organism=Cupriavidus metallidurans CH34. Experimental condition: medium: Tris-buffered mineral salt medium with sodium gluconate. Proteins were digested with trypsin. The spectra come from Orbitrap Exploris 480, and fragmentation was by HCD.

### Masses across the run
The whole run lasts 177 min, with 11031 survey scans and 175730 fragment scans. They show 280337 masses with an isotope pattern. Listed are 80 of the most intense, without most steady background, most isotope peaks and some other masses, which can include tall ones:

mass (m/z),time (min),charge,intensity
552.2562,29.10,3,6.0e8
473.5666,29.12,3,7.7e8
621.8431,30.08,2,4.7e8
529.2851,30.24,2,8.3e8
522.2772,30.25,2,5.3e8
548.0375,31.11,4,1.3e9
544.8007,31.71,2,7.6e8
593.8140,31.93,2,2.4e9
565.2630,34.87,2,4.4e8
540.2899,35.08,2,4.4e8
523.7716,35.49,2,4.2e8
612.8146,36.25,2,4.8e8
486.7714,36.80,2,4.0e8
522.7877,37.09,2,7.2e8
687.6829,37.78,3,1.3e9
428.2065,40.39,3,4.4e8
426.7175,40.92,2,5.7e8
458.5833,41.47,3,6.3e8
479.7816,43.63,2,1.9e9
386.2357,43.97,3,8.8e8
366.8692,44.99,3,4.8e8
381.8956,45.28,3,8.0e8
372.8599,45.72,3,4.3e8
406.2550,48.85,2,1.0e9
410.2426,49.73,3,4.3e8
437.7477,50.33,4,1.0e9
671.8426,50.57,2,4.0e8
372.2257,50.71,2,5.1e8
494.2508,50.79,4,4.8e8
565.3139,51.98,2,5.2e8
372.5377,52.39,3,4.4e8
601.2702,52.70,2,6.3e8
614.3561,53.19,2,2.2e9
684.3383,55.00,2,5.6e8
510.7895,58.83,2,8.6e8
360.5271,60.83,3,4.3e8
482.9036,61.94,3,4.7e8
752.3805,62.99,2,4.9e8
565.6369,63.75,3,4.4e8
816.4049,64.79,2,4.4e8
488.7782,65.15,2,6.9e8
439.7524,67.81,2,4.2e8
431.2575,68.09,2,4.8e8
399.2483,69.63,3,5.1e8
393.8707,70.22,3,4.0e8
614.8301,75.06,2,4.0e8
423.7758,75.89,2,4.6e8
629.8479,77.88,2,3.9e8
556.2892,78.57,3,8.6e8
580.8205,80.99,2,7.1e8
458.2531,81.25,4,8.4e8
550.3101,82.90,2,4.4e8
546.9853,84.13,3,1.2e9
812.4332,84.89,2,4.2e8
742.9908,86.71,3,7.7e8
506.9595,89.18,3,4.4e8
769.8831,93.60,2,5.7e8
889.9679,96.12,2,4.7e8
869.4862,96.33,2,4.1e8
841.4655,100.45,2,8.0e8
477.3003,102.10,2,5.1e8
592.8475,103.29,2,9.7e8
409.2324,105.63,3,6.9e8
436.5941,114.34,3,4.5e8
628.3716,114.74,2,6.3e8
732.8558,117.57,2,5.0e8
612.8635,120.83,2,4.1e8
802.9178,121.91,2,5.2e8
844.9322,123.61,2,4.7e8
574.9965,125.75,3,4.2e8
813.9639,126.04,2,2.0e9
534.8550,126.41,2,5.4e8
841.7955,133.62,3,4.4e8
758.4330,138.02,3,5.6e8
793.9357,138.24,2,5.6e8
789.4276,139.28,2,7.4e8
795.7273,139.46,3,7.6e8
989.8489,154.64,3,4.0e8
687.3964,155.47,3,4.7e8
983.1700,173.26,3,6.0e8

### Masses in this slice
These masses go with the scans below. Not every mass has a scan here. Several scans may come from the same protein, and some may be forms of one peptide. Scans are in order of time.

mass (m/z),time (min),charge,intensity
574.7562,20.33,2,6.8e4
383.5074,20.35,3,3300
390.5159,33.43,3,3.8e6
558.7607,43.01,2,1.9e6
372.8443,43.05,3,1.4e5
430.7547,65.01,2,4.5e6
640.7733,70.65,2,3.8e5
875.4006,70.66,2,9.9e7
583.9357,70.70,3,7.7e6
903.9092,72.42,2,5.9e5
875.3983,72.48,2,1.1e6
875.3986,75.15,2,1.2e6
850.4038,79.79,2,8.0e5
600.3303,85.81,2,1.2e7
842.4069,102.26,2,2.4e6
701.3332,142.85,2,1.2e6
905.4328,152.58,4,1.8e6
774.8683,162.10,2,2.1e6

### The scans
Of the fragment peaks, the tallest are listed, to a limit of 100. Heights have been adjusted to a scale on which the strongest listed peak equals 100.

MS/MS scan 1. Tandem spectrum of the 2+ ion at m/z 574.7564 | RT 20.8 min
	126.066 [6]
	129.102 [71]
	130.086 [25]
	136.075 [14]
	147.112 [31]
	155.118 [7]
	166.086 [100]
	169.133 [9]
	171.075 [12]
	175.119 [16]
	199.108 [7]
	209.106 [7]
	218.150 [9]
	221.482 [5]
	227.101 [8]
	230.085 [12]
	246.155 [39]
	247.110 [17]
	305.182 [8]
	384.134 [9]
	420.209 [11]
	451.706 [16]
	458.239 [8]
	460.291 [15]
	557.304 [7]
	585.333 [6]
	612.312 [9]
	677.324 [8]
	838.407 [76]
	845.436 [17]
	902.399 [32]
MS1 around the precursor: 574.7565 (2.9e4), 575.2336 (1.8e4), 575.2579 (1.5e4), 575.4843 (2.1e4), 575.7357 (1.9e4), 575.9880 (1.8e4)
Assignment: VM[Oxidation]PEAM[Oxidation]PDAR (prob. 0.90)
Protein: O-Sialoglycoprotein endopeptidase (yeaZ, Q1LNJ8)
Peaks accounted for:
m/z 175.119: y1
m/z 246.155: y2
m/z 458.239: y4
m/z 902.399: y8
m/z 451.706: y8^2
m/z 247.110: b2
m/z 612.312: y6-64
m/z 838.407: y8-64

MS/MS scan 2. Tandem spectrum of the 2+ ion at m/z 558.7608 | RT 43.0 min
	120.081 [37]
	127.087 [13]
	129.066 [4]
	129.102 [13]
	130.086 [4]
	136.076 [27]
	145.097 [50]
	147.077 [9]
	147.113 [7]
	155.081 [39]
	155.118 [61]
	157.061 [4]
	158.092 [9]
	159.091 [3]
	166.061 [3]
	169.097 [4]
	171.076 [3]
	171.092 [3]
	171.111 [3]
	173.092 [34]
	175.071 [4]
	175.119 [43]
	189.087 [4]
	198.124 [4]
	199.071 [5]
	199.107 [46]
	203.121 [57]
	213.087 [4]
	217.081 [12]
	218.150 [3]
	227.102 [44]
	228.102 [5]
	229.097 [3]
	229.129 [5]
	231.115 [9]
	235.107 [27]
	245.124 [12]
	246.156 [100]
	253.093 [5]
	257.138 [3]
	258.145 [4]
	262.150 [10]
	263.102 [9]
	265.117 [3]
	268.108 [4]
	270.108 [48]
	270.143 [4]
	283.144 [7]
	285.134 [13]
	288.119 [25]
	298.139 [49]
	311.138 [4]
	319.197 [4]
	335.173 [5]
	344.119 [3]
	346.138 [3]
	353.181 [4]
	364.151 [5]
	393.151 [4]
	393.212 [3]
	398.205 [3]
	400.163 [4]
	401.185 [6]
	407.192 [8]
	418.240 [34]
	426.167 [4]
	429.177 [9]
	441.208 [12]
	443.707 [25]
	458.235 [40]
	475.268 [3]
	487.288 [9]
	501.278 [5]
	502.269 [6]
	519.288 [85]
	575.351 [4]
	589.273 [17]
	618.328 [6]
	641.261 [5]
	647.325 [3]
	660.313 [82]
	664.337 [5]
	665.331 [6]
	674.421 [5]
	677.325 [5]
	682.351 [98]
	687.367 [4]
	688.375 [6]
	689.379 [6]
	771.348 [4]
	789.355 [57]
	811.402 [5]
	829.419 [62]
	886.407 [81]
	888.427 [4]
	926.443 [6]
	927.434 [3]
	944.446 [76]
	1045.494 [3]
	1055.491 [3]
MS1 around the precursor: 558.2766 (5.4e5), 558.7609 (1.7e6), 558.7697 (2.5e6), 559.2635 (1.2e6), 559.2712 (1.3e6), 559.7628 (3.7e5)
Against scan 1, this peptide measures about 31.99 Da lighter. The peaks in common include that scan's y1, y2 and y4.
Assignment: VMPEAMPDAR (prob. 0.99)
Protein: O-Sialoglycoprotein endopeptidase (yeaZ, Q1LNJ8)
Peaks accounted for:
m/z 175.119: y1
m/z 246.156: y2
m/z 458.235: y4
m/z 589.273: y5
m/z 660.313: y6
m/z 789.355: y7
m/z 886.407: y8
m/z 443.707: y8^2
m/z 231.115: b2
m/z 158.092: y1-17
m/z 229.129: y2-17
m/z 441.208: y4-17
m/z 771.348: y7-18
m/z 203.121: a2
m/z 298.139: internal PEA
m/z 429.177: internal MPEA
m/z 641.261: internal PEAMPD
Looks chimeric with: ATDFYTGVSR (2+), giving b2 173.092, y2 262.150, b3 288.119, y4 418.240, y5 519.288, y6 682.351, y7 829.419, y8 944.446, y9 1045.494

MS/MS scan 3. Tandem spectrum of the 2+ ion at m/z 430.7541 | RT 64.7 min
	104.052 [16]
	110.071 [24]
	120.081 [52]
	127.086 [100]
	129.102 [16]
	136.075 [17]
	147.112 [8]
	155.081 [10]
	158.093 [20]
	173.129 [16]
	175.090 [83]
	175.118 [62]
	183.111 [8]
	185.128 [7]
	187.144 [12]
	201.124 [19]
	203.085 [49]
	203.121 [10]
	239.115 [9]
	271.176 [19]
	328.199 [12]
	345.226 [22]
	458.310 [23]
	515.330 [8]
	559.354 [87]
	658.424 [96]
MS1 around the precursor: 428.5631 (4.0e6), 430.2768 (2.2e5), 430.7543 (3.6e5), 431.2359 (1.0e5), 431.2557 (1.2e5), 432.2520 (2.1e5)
Assignment: AMVTIGLR (prob. 0.99)
Protein: O-Sialoglycoprotein endopeptidase (yeaZ, Q1LNJ8)
Peaks accounted for:
m/z 175.118: y1
m/z 345.226: y3
m/z 458.310: y4
m/z 559.354: y5
m/z 658.424: y6
m/z 203.085: b2
m/z 158.093: y1-17
m/z 271.176: y2-17
m/z 328.199: y3-17
m/z 175.090: a2
m/z 173.129: internal VT-28
m/z 183.111: internal VT-18
m/z 201.124: internal VT
m/z 104.052: immonium M

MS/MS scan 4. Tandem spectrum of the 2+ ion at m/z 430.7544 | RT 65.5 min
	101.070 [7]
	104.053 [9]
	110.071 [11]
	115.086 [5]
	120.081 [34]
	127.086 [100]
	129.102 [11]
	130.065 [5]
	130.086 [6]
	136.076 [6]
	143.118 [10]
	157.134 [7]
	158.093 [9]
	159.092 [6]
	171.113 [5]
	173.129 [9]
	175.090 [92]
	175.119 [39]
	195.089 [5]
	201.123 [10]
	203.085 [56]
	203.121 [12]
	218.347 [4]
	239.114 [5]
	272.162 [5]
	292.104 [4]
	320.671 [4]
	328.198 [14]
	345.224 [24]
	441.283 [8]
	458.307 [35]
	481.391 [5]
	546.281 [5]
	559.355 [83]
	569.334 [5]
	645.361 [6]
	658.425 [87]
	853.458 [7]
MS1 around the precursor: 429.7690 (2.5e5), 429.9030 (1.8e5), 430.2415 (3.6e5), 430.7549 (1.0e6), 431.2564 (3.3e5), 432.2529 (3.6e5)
Same precursor as scan 3. Shared peaks include that scan's b2, y1, y3, y4, y5 and y6.
Assignment: AMVTIGLR (prob. 0.99)
Protein: O-Sialoglycoprotein endopeptidase (yeaZ, Q1LNJ8)
Peaks accounted for:
m/z 175.119: y1
m/z 345.224: y3
m/z 458.307: y4
m/z 559.355: y5
m/z 658.425: y6
m/z 203.085: b2
m/z 158.093: y1-17
m/z 328.198: y3-17
m/z 441.283: y4-17
m/z 175.090: a2
m/z 143.118: internal IG-28
m/z 171.113: internal IG
m/z 173.129: internal VT-28
m/z 201.123: internal VT
m/z 272.162: internal TIG
m/z 104.053: immonium M

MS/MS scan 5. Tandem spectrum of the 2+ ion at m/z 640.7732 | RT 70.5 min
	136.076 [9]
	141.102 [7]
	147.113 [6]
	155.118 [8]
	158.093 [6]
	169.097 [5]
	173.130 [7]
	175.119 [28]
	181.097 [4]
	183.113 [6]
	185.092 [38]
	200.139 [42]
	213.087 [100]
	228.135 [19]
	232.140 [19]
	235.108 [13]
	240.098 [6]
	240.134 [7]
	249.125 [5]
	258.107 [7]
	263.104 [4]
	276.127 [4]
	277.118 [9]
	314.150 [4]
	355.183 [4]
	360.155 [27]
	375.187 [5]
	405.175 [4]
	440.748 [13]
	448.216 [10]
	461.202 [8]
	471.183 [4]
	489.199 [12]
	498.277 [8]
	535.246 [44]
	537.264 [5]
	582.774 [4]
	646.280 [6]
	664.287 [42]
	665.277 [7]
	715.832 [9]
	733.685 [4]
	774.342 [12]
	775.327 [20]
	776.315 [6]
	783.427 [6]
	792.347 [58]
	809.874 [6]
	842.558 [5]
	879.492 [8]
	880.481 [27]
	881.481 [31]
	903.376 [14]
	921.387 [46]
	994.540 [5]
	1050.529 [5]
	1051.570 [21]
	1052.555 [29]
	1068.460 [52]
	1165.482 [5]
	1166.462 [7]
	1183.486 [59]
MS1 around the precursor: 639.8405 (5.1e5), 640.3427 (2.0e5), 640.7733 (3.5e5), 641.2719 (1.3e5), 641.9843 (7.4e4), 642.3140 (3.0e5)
Assignment: PDFEQESSEGR (prob. 0.99)
Protein: Antioxidant protein LsfA (Rmet_2654, Q1LJZ7)
Peaks accounted for:
m/z 175.119: y1
m/z 232.140: y2
m/z 448.216: y4
m/z 535.246: y5
m/z 664.287: y6
m/z 792.347: y7
m/z 921.387: y8
m/z 461.202: y8^2
m/z 1068.460: y9
m/z 1183.486: y10
m/z 213.087: b2
m/z 360.155: b3
m/z 489.199: b4
m/z 158.093: y1-17
m/z 646.280: y6-18
m/z 774.342: y7-18
m/z 775.327: y7-17
m/z 903.376: y8-18
m/z 1165.482: y10-18
m/z 1166.462: y10-17
m/z 471.183: b4-18
m/z 185.092: a2
m/z 235.108: internal DF-28
m/z 240.098: internal EQ-18
m/z 249.125: internal FE-28
m/z 258.107: internal EQ
m/z 263.104: internal DF
m/z 277.118: internal FE
m/z 405.175: internal FEQ

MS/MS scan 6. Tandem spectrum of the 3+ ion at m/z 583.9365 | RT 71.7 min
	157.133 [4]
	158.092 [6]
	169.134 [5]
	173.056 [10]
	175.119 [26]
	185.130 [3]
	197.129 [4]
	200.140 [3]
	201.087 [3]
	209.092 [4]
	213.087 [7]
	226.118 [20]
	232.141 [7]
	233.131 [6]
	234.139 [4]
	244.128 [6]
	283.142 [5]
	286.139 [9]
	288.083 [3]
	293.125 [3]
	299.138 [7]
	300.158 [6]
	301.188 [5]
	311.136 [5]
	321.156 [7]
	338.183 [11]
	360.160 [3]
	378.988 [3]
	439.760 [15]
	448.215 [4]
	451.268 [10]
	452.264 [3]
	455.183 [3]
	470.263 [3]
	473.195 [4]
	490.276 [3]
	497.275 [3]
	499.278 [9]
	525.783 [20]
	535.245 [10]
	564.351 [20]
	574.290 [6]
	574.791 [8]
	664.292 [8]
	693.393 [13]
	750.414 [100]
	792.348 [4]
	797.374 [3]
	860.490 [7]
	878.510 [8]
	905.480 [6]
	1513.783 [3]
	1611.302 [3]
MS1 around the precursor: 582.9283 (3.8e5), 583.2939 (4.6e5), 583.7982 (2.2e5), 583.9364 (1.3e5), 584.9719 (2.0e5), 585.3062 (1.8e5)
Relative to scan 5, this peptide measures about 469.26 Da heavier. Recurring here: that scan's y1, y2, y4, y5, y6 and y7.
Assignment: LGDIAPDFEQESSEGR (prob. 0.99)
Protein: Antioxidant protein LsfA (Rmet_2654, Q1LJZ7)
Peaks accounted for:
m/z 175.119: y1
m/z 232.141: y2
m/z 448.215: y4
m/z 535.245: y5
m/z 664.292: y6
m/z 792.348: y7
m/z 286.139: b3
m/z 470.263: b5
m/z 158.092: y1-17

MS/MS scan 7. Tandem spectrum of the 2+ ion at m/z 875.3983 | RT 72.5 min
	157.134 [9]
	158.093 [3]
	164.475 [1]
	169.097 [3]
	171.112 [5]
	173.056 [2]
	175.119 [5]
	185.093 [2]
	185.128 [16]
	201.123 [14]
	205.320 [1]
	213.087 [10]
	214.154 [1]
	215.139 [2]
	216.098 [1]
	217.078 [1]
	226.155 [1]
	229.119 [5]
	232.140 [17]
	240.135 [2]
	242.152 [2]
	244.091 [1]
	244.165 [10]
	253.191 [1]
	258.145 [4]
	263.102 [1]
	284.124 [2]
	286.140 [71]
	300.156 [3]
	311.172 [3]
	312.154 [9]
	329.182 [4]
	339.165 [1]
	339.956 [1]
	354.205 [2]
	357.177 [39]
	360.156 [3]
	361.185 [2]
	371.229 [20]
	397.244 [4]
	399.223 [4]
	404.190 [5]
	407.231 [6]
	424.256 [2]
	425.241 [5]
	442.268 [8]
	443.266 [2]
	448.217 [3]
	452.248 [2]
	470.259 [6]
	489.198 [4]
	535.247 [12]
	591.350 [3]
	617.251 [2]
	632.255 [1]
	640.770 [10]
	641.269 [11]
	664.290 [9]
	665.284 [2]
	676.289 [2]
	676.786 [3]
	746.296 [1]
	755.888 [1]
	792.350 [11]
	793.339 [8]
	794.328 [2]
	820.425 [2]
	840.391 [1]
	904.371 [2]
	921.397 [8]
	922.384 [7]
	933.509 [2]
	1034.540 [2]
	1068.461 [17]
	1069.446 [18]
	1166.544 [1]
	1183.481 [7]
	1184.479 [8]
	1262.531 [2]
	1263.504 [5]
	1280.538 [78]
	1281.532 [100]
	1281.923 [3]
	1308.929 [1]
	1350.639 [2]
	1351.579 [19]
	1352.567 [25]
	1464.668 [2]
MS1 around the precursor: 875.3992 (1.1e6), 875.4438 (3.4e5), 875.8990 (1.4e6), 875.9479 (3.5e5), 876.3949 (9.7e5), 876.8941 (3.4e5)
Same neutral mass as scan 6, in a different charge state. Shared peaks include that scan's b3, b5, y1, y2, y4, y5, y6 and y7.
Assignment: LGDIAPDFEQESSEGR (prob. 0.99)
Protein: Antioxidant protein LsfA (Rmet_2654, Q1LJZ7)
Peaks accounted for:
m/z 175.119: y1
m/z 232.140: y2
m/z 361.185: y3
m/z 448.217: y4
m/z 535.247: y5
m/z 664.290: y6
m/z 792.350: y7
m/z 921.397: y8
m/z 1068.461: y9
m/z 1183.481: y10
m/z 1280.538: y11
m/z 640.770: y11^2
m/z 1351.579: y12
m/z 676.289: y12^2
m/z 1464.668: y13
m/z 171.112: b2
m/z 286.140: b3
m/z 399.223: b4
m/z 470.259: b5
m/z 158.093: y1-17
m/z 904.371: y8-17
m/z 1262.531: y11-18
m/z 1263.504: y11-17
m/z 632.255: y11-17^2
m/z 452.248: b5-18
m/z 258.145: a3
m/z 371.229: a4
m/z 442.268: a5
m/z 157.134: internal IA-28
m/z 169.097: internal AP
m/z 173.056: internal GD
m/z 185.093: internal PD-28
m/z 185.128: internal IA
m/z 201.123: internal DI-28
m/z 213.087: internal PD
m/z 229.119: internal DI
m/z 263.102: internal DF
m/z 284.124: internal APD
m/z 300.156: internal DIA
m/z 357.177: internal GDIA
m/z 360.156: internal PDF
m/z 489.198: internal PDFE
m/z 746.296: internal PDFEQE
m/z 641.269: y11^2 isotope
m/z 676.786: y12^2 isotope
m/z 1184.479: y10 isotope
m/z 1281.532: y11 isotope

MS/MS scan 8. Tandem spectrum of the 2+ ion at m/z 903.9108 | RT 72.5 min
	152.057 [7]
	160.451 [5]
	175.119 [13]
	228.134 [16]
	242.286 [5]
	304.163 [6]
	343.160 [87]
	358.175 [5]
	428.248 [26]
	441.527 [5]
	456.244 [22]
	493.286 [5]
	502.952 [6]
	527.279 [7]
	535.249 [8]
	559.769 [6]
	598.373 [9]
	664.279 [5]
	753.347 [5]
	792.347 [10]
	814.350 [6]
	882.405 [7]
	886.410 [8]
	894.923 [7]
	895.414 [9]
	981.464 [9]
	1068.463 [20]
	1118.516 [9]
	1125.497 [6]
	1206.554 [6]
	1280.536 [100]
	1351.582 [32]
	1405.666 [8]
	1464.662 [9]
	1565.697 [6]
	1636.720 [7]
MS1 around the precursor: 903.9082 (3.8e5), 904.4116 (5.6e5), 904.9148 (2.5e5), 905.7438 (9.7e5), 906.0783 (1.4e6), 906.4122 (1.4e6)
Against scan 6, this peptide measures about 57.02 Da heavier. Shared peaks include scan 6's y1, y5, y6 and y7. Moved by the same mass: scan 6's b3 to 343.160, b5 to 527.279.
Assignment: [Carbamidomethyl]-LGDIAPDFEQESSEGR (prob. 0.85) / anything else (prob. 0.15)
Protein: Antioxidant protein LsfA (Rmet_2654, Q1LJZ7)
Peaks accounted for:
m/z 175.119: y1
m/z 535.249: y5
m/z 664.279: y6
m/z 792.347: y7
m/z 1068.463: y9
m/z 1280.536: y11
m/z 1351.582: y12
m/z 1464.662: y13
m/z 1636.720: y15
m/z 228.134: b2
m/z 343.160: b3
m/z 456.244: b4
m/z 527.279: b5
m/z 428.248: a4
m/z 895.414: p-17^2

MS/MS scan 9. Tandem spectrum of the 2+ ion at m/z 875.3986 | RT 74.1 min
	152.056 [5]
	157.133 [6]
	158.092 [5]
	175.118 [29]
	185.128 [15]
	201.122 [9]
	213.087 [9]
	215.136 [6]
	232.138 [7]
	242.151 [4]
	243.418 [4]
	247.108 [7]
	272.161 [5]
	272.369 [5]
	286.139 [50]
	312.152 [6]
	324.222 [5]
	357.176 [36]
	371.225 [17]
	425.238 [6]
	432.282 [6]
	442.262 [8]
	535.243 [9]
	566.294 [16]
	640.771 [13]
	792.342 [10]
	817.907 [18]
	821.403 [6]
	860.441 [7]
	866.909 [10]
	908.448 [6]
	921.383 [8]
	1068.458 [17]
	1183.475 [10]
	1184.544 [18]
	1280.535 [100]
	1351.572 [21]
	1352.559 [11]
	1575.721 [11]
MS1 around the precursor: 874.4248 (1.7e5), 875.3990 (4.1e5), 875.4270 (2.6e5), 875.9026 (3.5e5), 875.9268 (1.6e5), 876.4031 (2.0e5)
Same precursor as scan 7, but 2 min later. Shared peaks include scan 7's y5, y7, y8, y9, y10, y11, y11^2 and y12.
Assignment: LGDIAPDFEQESSEGR (prob. 0.99)
Protein: Antioxidant protein LsfA (Rmet_2654, Q1LJZ7)
Peaks accounted for:
m/z 175.118: y1
m/z 232.138: y2
m/z 535.243: y5
m/z 792.342: y7
m/z 921.383: y8
m/z 1068.458: y9
m/z 1183.475: y10
m/z 1280.535: y11
m/z 640.771: y11^2
m/z 1351.572: y12
m/z 286.139: b3
m/z 158.092: y1-17
m/z 157.133: internal IA-28
m/z 185.128: internal IA
m/z 213.087: internal PD
m/z 357.176: internal GDIA

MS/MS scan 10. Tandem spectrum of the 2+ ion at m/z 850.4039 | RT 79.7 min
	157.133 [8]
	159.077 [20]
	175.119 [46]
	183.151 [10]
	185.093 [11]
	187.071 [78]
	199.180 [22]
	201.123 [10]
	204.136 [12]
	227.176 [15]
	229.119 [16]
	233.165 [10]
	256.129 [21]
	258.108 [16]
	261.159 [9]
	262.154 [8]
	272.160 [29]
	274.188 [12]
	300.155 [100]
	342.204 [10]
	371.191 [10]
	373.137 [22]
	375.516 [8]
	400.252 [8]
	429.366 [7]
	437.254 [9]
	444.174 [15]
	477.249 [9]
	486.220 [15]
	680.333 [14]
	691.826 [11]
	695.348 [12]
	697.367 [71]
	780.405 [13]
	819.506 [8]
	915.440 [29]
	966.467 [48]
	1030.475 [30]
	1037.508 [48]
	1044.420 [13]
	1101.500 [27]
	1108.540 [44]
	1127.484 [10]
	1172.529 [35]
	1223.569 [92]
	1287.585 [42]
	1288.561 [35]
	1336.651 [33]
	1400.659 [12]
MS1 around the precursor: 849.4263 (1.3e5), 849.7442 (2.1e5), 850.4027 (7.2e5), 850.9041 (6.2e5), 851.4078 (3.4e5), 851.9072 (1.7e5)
Assignment: GEIIDAADAM[Oxidation]PYYVR (prob. 0.99)
Protein: O-Sialoglycoprotein endopeptidase (yeaZ, Q1LNJ8)
Peaks accounted for:
m/z 175.119: y1
m/z 274.188: y2
m/z 437.254: y3
m/z 697.367: y5
m/z 915.440: y7
m/z 1030.475: y8
m/z 1101.500: y9
m/z 1172.529: y10
m/z 1287.585: y11
m/z 1400.659: y12
m/z 187.071: b2
m/z 300.155: b3
m/z 680.333: y5-17
m/z 780.405: y6-64
m/z 966.467: y8-64
m/z 1037.508: y9-64
m/z 1108.540: y10-64
m/z 1223.569: y11-64
m/z 1336.651: y12-64
m/z 691.826: y12-18^2
m/z 159.077: a2
m/z 272.160: a3
m/z 199.180: internal II-28
m/z 201.123: internal ID-28
m/z 227.176: internal II
m/z 229.119: internal ID
m/z 258.108: internal DAA
m/z 342.204: internal IID
m/z 371.191: internal IDAA
m/z 373.137: internal DAAD

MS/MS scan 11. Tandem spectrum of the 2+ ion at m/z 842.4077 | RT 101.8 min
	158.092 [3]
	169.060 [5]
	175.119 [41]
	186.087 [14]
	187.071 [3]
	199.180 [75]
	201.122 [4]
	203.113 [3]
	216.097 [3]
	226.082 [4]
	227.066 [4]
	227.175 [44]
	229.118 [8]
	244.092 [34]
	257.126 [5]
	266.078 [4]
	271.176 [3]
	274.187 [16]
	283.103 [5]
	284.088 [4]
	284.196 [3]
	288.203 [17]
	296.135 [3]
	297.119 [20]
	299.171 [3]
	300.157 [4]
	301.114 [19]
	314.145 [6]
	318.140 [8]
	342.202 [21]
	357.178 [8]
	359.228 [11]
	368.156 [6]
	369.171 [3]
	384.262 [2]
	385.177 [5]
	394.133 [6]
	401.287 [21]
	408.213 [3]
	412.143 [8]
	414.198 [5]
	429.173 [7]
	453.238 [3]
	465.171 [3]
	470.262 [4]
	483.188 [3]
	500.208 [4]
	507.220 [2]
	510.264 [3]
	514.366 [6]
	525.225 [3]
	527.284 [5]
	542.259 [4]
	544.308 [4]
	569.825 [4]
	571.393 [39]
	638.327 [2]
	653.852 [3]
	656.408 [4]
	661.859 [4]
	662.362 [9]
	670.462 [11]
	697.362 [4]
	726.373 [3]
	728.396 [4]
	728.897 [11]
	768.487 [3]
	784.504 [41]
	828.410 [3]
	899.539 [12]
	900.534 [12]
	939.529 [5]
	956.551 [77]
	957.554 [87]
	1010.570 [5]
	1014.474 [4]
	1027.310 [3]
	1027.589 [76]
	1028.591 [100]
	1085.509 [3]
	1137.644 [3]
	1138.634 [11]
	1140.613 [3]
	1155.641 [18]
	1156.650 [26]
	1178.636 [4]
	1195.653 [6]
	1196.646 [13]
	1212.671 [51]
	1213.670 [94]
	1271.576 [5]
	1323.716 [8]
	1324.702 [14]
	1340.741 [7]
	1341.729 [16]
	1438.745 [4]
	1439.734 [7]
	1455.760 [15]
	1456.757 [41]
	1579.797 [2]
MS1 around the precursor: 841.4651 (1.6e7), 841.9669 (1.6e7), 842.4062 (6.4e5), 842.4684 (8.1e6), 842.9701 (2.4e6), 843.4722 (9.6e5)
Against scan 10, this peptide measures about 15.99 Da lighter. Shared peaks include that scan's b2, b3, y1, y2 and y5. Moved by the same mass: scan 10's y8 to 1014.474, y9 to 1085.509, y11 to 1271.576.
Assignment: GEIIDAADAMPYYVR (prob. 0.90)
Protein: O-Sialoglycoprotein endopeptidase (yeaZ, Q1LNJ8)
Peaks accounted for:
m/z 175.119: y1
m/z 274.187: y2
m/z 697.362: y5
m/z 828.410: y6
m/z 1014.474: y8
m/z 1085.509: y9
m/z 1271.576: y11
m/z 187.071: b2
m/z 300.157: b3
m/z 158.092: y1-17
m/z 169.060: b2-18

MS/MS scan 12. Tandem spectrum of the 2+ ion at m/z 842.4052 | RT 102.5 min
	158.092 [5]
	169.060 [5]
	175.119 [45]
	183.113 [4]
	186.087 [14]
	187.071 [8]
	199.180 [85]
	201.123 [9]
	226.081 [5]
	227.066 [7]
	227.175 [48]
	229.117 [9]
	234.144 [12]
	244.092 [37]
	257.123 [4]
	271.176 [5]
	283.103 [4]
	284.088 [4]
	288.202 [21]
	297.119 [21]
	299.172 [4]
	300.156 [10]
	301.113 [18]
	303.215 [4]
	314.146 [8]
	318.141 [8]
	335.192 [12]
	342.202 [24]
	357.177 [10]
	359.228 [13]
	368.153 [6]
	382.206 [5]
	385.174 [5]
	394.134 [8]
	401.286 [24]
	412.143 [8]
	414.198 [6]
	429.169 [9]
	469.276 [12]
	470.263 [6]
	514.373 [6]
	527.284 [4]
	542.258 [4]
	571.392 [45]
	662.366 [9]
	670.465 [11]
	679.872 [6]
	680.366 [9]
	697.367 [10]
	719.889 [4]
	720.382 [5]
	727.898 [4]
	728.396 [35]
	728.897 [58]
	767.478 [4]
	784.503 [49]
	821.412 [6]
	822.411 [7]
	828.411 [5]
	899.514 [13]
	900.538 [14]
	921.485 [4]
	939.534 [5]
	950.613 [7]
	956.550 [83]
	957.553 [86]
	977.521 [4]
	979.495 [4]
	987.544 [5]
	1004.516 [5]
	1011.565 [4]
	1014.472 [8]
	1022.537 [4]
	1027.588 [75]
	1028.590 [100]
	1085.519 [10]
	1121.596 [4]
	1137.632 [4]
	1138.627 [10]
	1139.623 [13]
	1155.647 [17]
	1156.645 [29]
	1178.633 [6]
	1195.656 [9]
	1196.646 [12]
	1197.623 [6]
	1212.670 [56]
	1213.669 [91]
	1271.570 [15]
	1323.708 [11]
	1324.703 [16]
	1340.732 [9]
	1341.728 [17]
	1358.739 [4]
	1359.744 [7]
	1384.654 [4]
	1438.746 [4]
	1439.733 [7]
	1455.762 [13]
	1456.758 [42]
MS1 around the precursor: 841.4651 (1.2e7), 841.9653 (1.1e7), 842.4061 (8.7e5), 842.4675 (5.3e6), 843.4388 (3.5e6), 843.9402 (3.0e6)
Same precursor as scan 11. Recurring here: scan 11's b2, b3, y1, y5, y6, y8, y9 and y11.
Assignment: GEIIDAADAMPYYVR (prob. 0.90)
Protein: O-Sialoglycoprotein endopeptidase (yeaZ, Q1LNJ8)
Peaks accounted for:
m/z 175.119: y1
m/z 697.367: y5
m/z 828.411: y6
m/z 1014.472: y8
m/z 1085.519: y9
m/z 1271.570: y11
m/z 1384.654: y12
m/z 187.071: b2
m/z 300.156: b3
m/z 158.092: y1-17
m/z 169.060: b2-18
Looks chimeric with: LLDQGQAGDNVGLLLR (2+), giving b2 227.175, y2 288.202, b3 342.202, y3 401.286, b4 470.263, y4 514.373, b5 527.284, y5 571.392, y6 670.465, y7 784.503, y9 956.550, y10 1027.588, y11 1155.647, y12 1212.670, y13 1340.732, y14 1455.762

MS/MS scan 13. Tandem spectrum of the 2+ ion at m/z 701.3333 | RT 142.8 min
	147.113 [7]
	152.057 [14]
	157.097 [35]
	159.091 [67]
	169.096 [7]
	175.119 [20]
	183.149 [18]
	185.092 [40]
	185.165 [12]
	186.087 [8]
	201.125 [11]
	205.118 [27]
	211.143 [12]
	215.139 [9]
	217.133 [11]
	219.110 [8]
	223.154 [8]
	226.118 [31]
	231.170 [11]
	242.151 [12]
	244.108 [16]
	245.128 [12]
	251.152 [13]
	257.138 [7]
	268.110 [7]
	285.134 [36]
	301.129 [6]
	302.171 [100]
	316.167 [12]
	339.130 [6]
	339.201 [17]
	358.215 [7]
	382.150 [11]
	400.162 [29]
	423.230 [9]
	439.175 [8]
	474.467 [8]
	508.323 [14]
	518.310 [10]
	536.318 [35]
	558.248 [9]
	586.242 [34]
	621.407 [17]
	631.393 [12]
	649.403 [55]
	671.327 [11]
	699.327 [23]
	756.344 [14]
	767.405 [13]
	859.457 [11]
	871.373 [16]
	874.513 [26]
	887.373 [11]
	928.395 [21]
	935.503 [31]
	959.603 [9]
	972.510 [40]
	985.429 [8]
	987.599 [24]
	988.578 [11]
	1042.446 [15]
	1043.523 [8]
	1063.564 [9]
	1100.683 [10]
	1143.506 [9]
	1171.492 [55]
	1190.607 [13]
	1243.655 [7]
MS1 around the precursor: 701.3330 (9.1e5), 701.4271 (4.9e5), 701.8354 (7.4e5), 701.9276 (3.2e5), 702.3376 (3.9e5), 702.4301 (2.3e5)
Assignment: FHDWLGDGWGVL (prob. 0.99)
Protein: Antioxidant protein LsfA (Rmet_2654, Q1LJZ7)
Peaks accounted for:
m/z 231.170: y2
m/z 285.134: b2
m/z 400.162: b3
m/z 586.242: b4
m/z 699.327: b5
m/z 756.344: b6
m/z 871.373: b7
m/z 928.395: b8
m/z 1171.492: b10
m/z 382.150: b3-18
m/z 257.138: a2
m/z 558.248: a4
m/z 671.327: a5
m/z 1143.506: a10
m/z 301.129: internal GWG
m/z 439.175: internal HDW
m/z 159.091: immonium W

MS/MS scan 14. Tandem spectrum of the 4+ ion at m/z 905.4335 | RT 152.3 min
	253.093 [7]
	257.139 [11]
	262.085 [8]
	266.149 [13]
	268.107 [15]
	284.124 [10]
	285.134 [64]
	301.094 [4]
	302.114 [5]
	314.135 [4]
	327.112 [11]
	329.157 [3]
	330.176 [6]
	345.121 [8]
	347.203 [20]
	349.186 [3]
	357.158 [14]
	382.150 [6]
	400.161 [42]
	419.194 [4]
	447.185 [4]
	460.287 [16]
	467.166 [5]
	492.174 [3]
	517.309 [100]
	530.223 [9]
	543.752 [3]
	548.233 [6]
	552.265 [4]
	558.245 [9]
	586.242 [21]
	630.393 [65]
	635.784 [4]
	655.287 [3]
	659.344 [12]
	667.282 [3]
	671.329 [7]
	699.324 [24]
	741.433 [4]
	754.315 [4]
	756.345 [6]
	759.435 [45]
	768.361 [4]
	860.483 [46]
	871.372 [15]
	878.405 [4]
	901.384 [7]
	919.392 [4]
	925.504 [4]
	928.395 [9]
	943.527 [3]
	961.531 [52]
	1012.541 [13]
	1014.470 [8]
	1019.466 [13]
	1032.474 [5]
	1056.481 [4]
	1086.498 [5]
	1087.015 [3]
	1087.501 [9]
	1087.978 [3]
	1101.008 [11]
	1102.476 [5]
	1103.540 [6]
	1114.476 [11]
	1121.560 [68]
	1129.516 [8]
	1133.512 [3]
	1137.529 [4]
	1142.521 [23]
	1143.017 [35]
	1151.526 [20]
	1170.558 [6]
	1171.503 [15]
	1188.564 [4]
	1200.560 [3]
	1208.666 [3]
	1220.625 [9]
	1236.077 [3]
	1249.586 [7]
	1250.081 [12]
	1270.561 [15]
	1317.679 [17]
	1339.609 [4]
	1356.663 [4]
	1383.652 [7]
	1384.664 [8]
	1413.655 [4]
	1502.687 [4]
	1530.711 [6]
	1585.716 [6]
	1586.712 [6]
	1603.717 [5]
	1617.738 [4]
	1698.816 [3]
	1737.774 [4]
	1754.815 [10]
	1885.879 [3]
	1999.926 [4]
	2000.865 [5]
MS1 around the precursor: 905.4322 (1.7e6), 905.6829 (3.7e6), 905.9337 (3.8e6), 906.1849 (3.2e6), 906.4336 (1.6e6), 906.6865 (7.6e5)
Relative to scan 13, this peptide measures about 2217.05 Da heavier. Shared peaks include scan 13's b2, b3, b4, b5, b6, b7, b8 and b10.
Assignment: FHDWLGDGWGVLFSHPADYTPVC[Carbamidomethyl]TTELGLTAR (prob. 0.99)
Protein: Antioxidant protein LsfA (Rmet_2654, Q1LJZ7)
Peaks accounted for:
m/z 347.203: y3
m/z 460.287: y4
m/z 517.309: y5
m/z 630.393: y6
m/z 759.435: y7
m/z 860.483: y8
m/z 961.531: y9
m/z 1121.560: y10
m/z 1220.625: y11
m/z 1317.679: y12
m/z 659.344: y12^2
m/z 285.134: b2
m/z 400.161: b3
m/z 586.242: b4
m/z 699.324: b5
m/z 756.345: b6
m/z 871.372: b7
m/z 928.395: b8
m/z 1114.476: b9
m/z 1171.503: b10
m/z 1270.561: b11
m/z 635.784: b11^2
m/z 1383.652: b12
m/z 1530.711: b13
m/z 1617.738: b14
m/z 1754.815: b15
m/z 1019.466: b18^2
m/z 1151.526: b20^2
m/z 1249.586: b22^2
m/z 330.176: y3-17
m/z 943.527: y9-18
m/z 382.150: b3-18
m/z 1142.521: b20-18^2
m/z 257.139: a2
m/z 558.245: a4
m/z 671.329: a5
m/z 253.093: internal HD
m/z 262.085: internal C[Carbamidomethyl]T
m/z 284.124: internal PAD
m/z 302.114: internal DW
m/z 357.158: internal PVC[Carbamidomethyl]
m/z 447.185: internal PADY
m/z 492.174: internal C[Carbamidomethyl]TTE
m/z 548.233: internal PADYT
m/z 1143.017: b20-18^2 isotope
m/z 1250.081: b22^2 isotope
m/z 1384.664: b12 isotope

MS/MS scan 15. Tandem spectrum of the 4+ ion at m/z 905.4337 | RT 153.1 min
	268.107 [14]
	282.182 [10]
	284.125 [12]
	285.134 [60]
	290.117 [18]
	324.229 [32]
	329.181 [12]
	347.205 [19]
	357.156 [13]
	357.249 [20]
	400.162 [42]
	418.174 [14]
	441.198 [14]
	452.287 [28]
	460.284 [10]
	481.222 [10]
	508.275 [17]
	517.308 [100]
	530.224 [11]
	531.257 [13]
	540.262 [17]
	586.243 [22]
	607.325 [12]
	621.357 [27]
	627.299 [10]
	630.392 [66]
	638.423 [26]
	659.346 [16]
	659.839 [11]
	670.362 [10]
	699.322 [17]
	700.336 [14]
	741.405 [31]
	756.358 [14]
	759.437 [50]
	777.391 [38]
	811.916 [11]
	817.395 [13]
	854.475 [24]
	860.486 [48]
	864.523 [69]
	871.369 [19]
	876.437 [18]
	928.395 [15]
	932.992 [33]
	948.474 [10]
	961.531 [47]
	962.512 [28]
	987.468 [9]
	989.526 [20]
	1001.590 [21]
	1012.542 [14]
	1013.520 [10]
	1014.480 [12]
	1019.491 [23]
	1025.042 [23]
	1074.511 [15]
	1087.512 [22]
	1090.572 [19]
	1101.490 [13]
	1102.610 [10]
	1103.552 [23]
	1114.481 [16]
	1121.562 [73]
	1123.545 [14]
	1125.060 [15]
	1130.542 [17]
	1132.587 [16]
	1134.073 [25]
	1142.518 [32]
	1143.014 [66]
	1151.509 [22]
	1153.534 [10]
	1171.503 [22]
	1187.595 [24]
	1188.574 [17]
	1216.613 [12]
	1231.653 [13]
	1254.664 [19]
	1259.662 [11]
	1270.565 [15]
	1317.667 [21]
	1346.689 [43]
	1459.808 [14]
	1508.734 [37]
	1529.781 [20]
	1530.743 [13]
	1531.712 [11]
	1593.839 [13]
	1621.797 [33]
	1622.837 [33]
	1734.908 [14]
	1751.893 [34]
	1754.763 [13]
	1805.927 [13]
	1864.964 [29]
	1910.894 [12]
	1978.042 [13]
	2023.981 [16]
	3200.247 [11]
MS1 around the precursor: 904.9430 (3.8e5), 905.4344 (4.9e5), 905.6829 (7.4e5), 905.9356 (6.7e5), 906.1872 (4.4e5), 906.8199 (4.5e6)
The same precursor as scan 14. The peaks in common include that scan's y5, y6, y7, y8, y9, y10, y12 and y12^2.
Assignment: FHDWLGDGWGVLFSHPADYTPVC[Carbamidomethyl]TTELGLTAR (prob. 0.99)
Protein: Antioxidant protein LsfA (Rmet_2654, Q1LJZ7)
Peaks accounted for:
m/z 347.205: y3
m/z 460.284: y4
m/z 517.308: y5
m/z 630.392: y6
m/z 759.437: y7
m/z 860.486: y8
m/z 961.531: y9
m/z 1121.562: y10
m/z 1317.667: y12
m/z 659.346: y12^2
m/z 285.134: b2
m/z 400.162: b3
m/z 586.243: b4
m/z 699.322: b5
m/z 756.358: b6
m/z 871.369: b7
m/z 928.395: b8
m/z 1114.481: b9
m/z 1171.503: b10
m/z 1270.565: b11
m/z 1530.743: b13
m/z 1151.509: b20^2
m/z 1103.552: y10-18
m/z 1508.734: y28-17^2
m/z 1142.518: b20-18^2
m/z 284.125: internal PAD
m/z 1143.014: b20-18^2 isotope

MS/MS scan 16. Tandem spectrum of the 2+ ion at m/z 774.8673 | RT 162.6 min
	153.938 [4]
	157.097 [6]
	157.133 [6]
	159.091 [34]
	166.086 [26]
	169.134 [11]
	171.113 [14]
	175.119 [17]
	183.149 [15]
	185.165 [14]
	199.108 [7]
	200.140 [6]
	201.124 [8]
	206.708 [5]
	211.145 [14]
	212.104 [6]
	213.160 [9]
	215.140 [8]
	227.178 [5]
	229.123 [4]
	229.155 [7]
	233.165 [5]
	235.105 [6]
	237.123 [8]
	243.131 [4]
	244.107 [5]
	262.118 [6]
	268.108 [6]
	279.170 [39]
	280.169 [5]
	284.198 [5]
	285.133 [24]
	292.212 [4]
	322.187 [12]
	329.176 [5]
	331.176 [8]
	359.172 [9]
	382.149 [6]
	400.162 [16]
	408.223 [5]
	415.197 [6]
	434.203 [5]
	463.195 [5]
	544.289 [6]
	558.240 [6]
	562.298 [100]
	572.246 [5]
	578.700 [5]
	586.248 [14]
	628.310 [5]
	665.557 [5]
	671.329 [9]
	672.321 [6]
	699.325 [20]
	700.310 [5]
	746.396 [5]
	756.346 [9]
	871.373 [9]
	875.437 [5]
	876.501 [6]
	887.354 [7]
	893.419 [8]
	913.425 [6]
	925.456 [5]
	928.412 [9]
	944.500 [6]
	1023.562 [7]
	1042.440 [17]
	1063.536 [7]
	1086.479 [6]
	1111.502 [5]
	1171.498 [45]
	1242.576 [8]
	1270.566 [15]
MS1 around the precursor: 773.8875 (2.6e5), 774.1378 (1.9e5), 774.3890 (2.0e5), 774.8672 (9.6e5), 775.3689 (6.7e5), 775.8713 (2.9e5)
Against scan 13, this peptide measures about 147.07 Da heavier. The peaks in common include that scan's b2, b3, b4, b5, b6, b7 and b10.
Assignment: FHDWLGDGWGVLF (prob. 0.99)
Protein: Antioxidant protein LsfA (Rmet_2654, Q1LJZ7)
Peaks accounted for:
m/z 166.086: y1
m/z 279.170: y2
m/z 285.133: b2
m/z 400.162: b3
m/z 586.248: b4
m/z 699.325: b5
m/z 756.346: b6
m/z 871.373: b7
m/z 1171.498: b10
m/z 1270.566: b11
m/z 382.149: b3-18
m/z 671.329: a5
m/z 1242.576: a11
m/z 415.197: internal DWL
m/z 159.091: immonium W

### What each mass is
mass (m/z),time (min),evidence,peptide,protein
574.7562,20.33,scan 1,VM[Oxidation]PEAM[Oxidation]PDAR,yeaZ
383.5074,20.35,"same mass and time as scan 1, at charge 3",VM[Oxidation]PEAM[Oxidation]PDAR,yeaZ
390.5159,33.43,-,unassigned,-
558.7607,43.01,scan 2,VMPEAMPDAR,yeaZ
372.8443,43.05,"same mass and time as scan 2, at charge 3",VMPEAMPDAR,yeaZ
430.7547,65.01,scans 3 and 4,AMVTIGLR,yeaZ
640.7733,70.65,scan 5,PDFEQESSEGR,Antioxidant protein LsfA (Q1LJZ7)
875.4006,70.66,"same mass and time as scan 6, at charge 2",LGDIAPDFEQESSEGR,Antioxidant protein LsfA (Q1LJZ7)
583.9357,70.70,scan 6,LGDIAPDFEQESSEGR,Antioxidant protein LsfA (Q1LJZ7)
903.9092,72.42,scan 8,[Carbamidomethyl]-LGDIAPDFEQESSEGR,Antioxidant protein LsfA (Q1LJZ7)
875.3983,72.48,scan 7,LGDIAPDFEQESSEGR,Antioxidant protein LsfA (Q1LJZ7)
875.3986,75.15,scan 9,LGDIAPDFEQESSEGR,Antioxidant protein LsfA (Q1LJZ7)
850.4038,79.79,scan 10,GEIIDAADAM[Oxidation]PYYVR,yeaZ
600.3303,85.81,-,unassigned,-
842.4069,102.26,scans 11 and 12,GEIIDAADAMPYYVR,yeaZ
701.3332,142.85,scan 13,FHDWLGDGWGVL,Antioxidant protein LsfA (Q1LJZ7)
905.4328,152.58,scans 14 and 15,FHDWLGDGWGVLFSHPADYTPVC[Carbamidomethyl]TTELGLTAR,Antioxidant protein LsfA (Q1LJZ7)
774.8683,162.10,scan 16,FHDWLGDGWGVLF,Antioxidant protein LsfA (Q1LJZ7)

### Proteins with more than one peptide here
- Scans 1, 2, 3, 4, 10, 11 and 12: 3 peptides of O-Sialoglycoprotein endopeptidase (yeaZ, Q1LNJ8). These scans cover residues 218-235 and 240-254 of its 281 residues.
- Scans 5, 6, 7, 8, 9, 13, 14, 15 and 16: 5 peptides of Antioxidant protein LsfA (Rmet_2654, Q1LJZ7). These scans cover residues 5-20 and 23-54 of its 212 residues.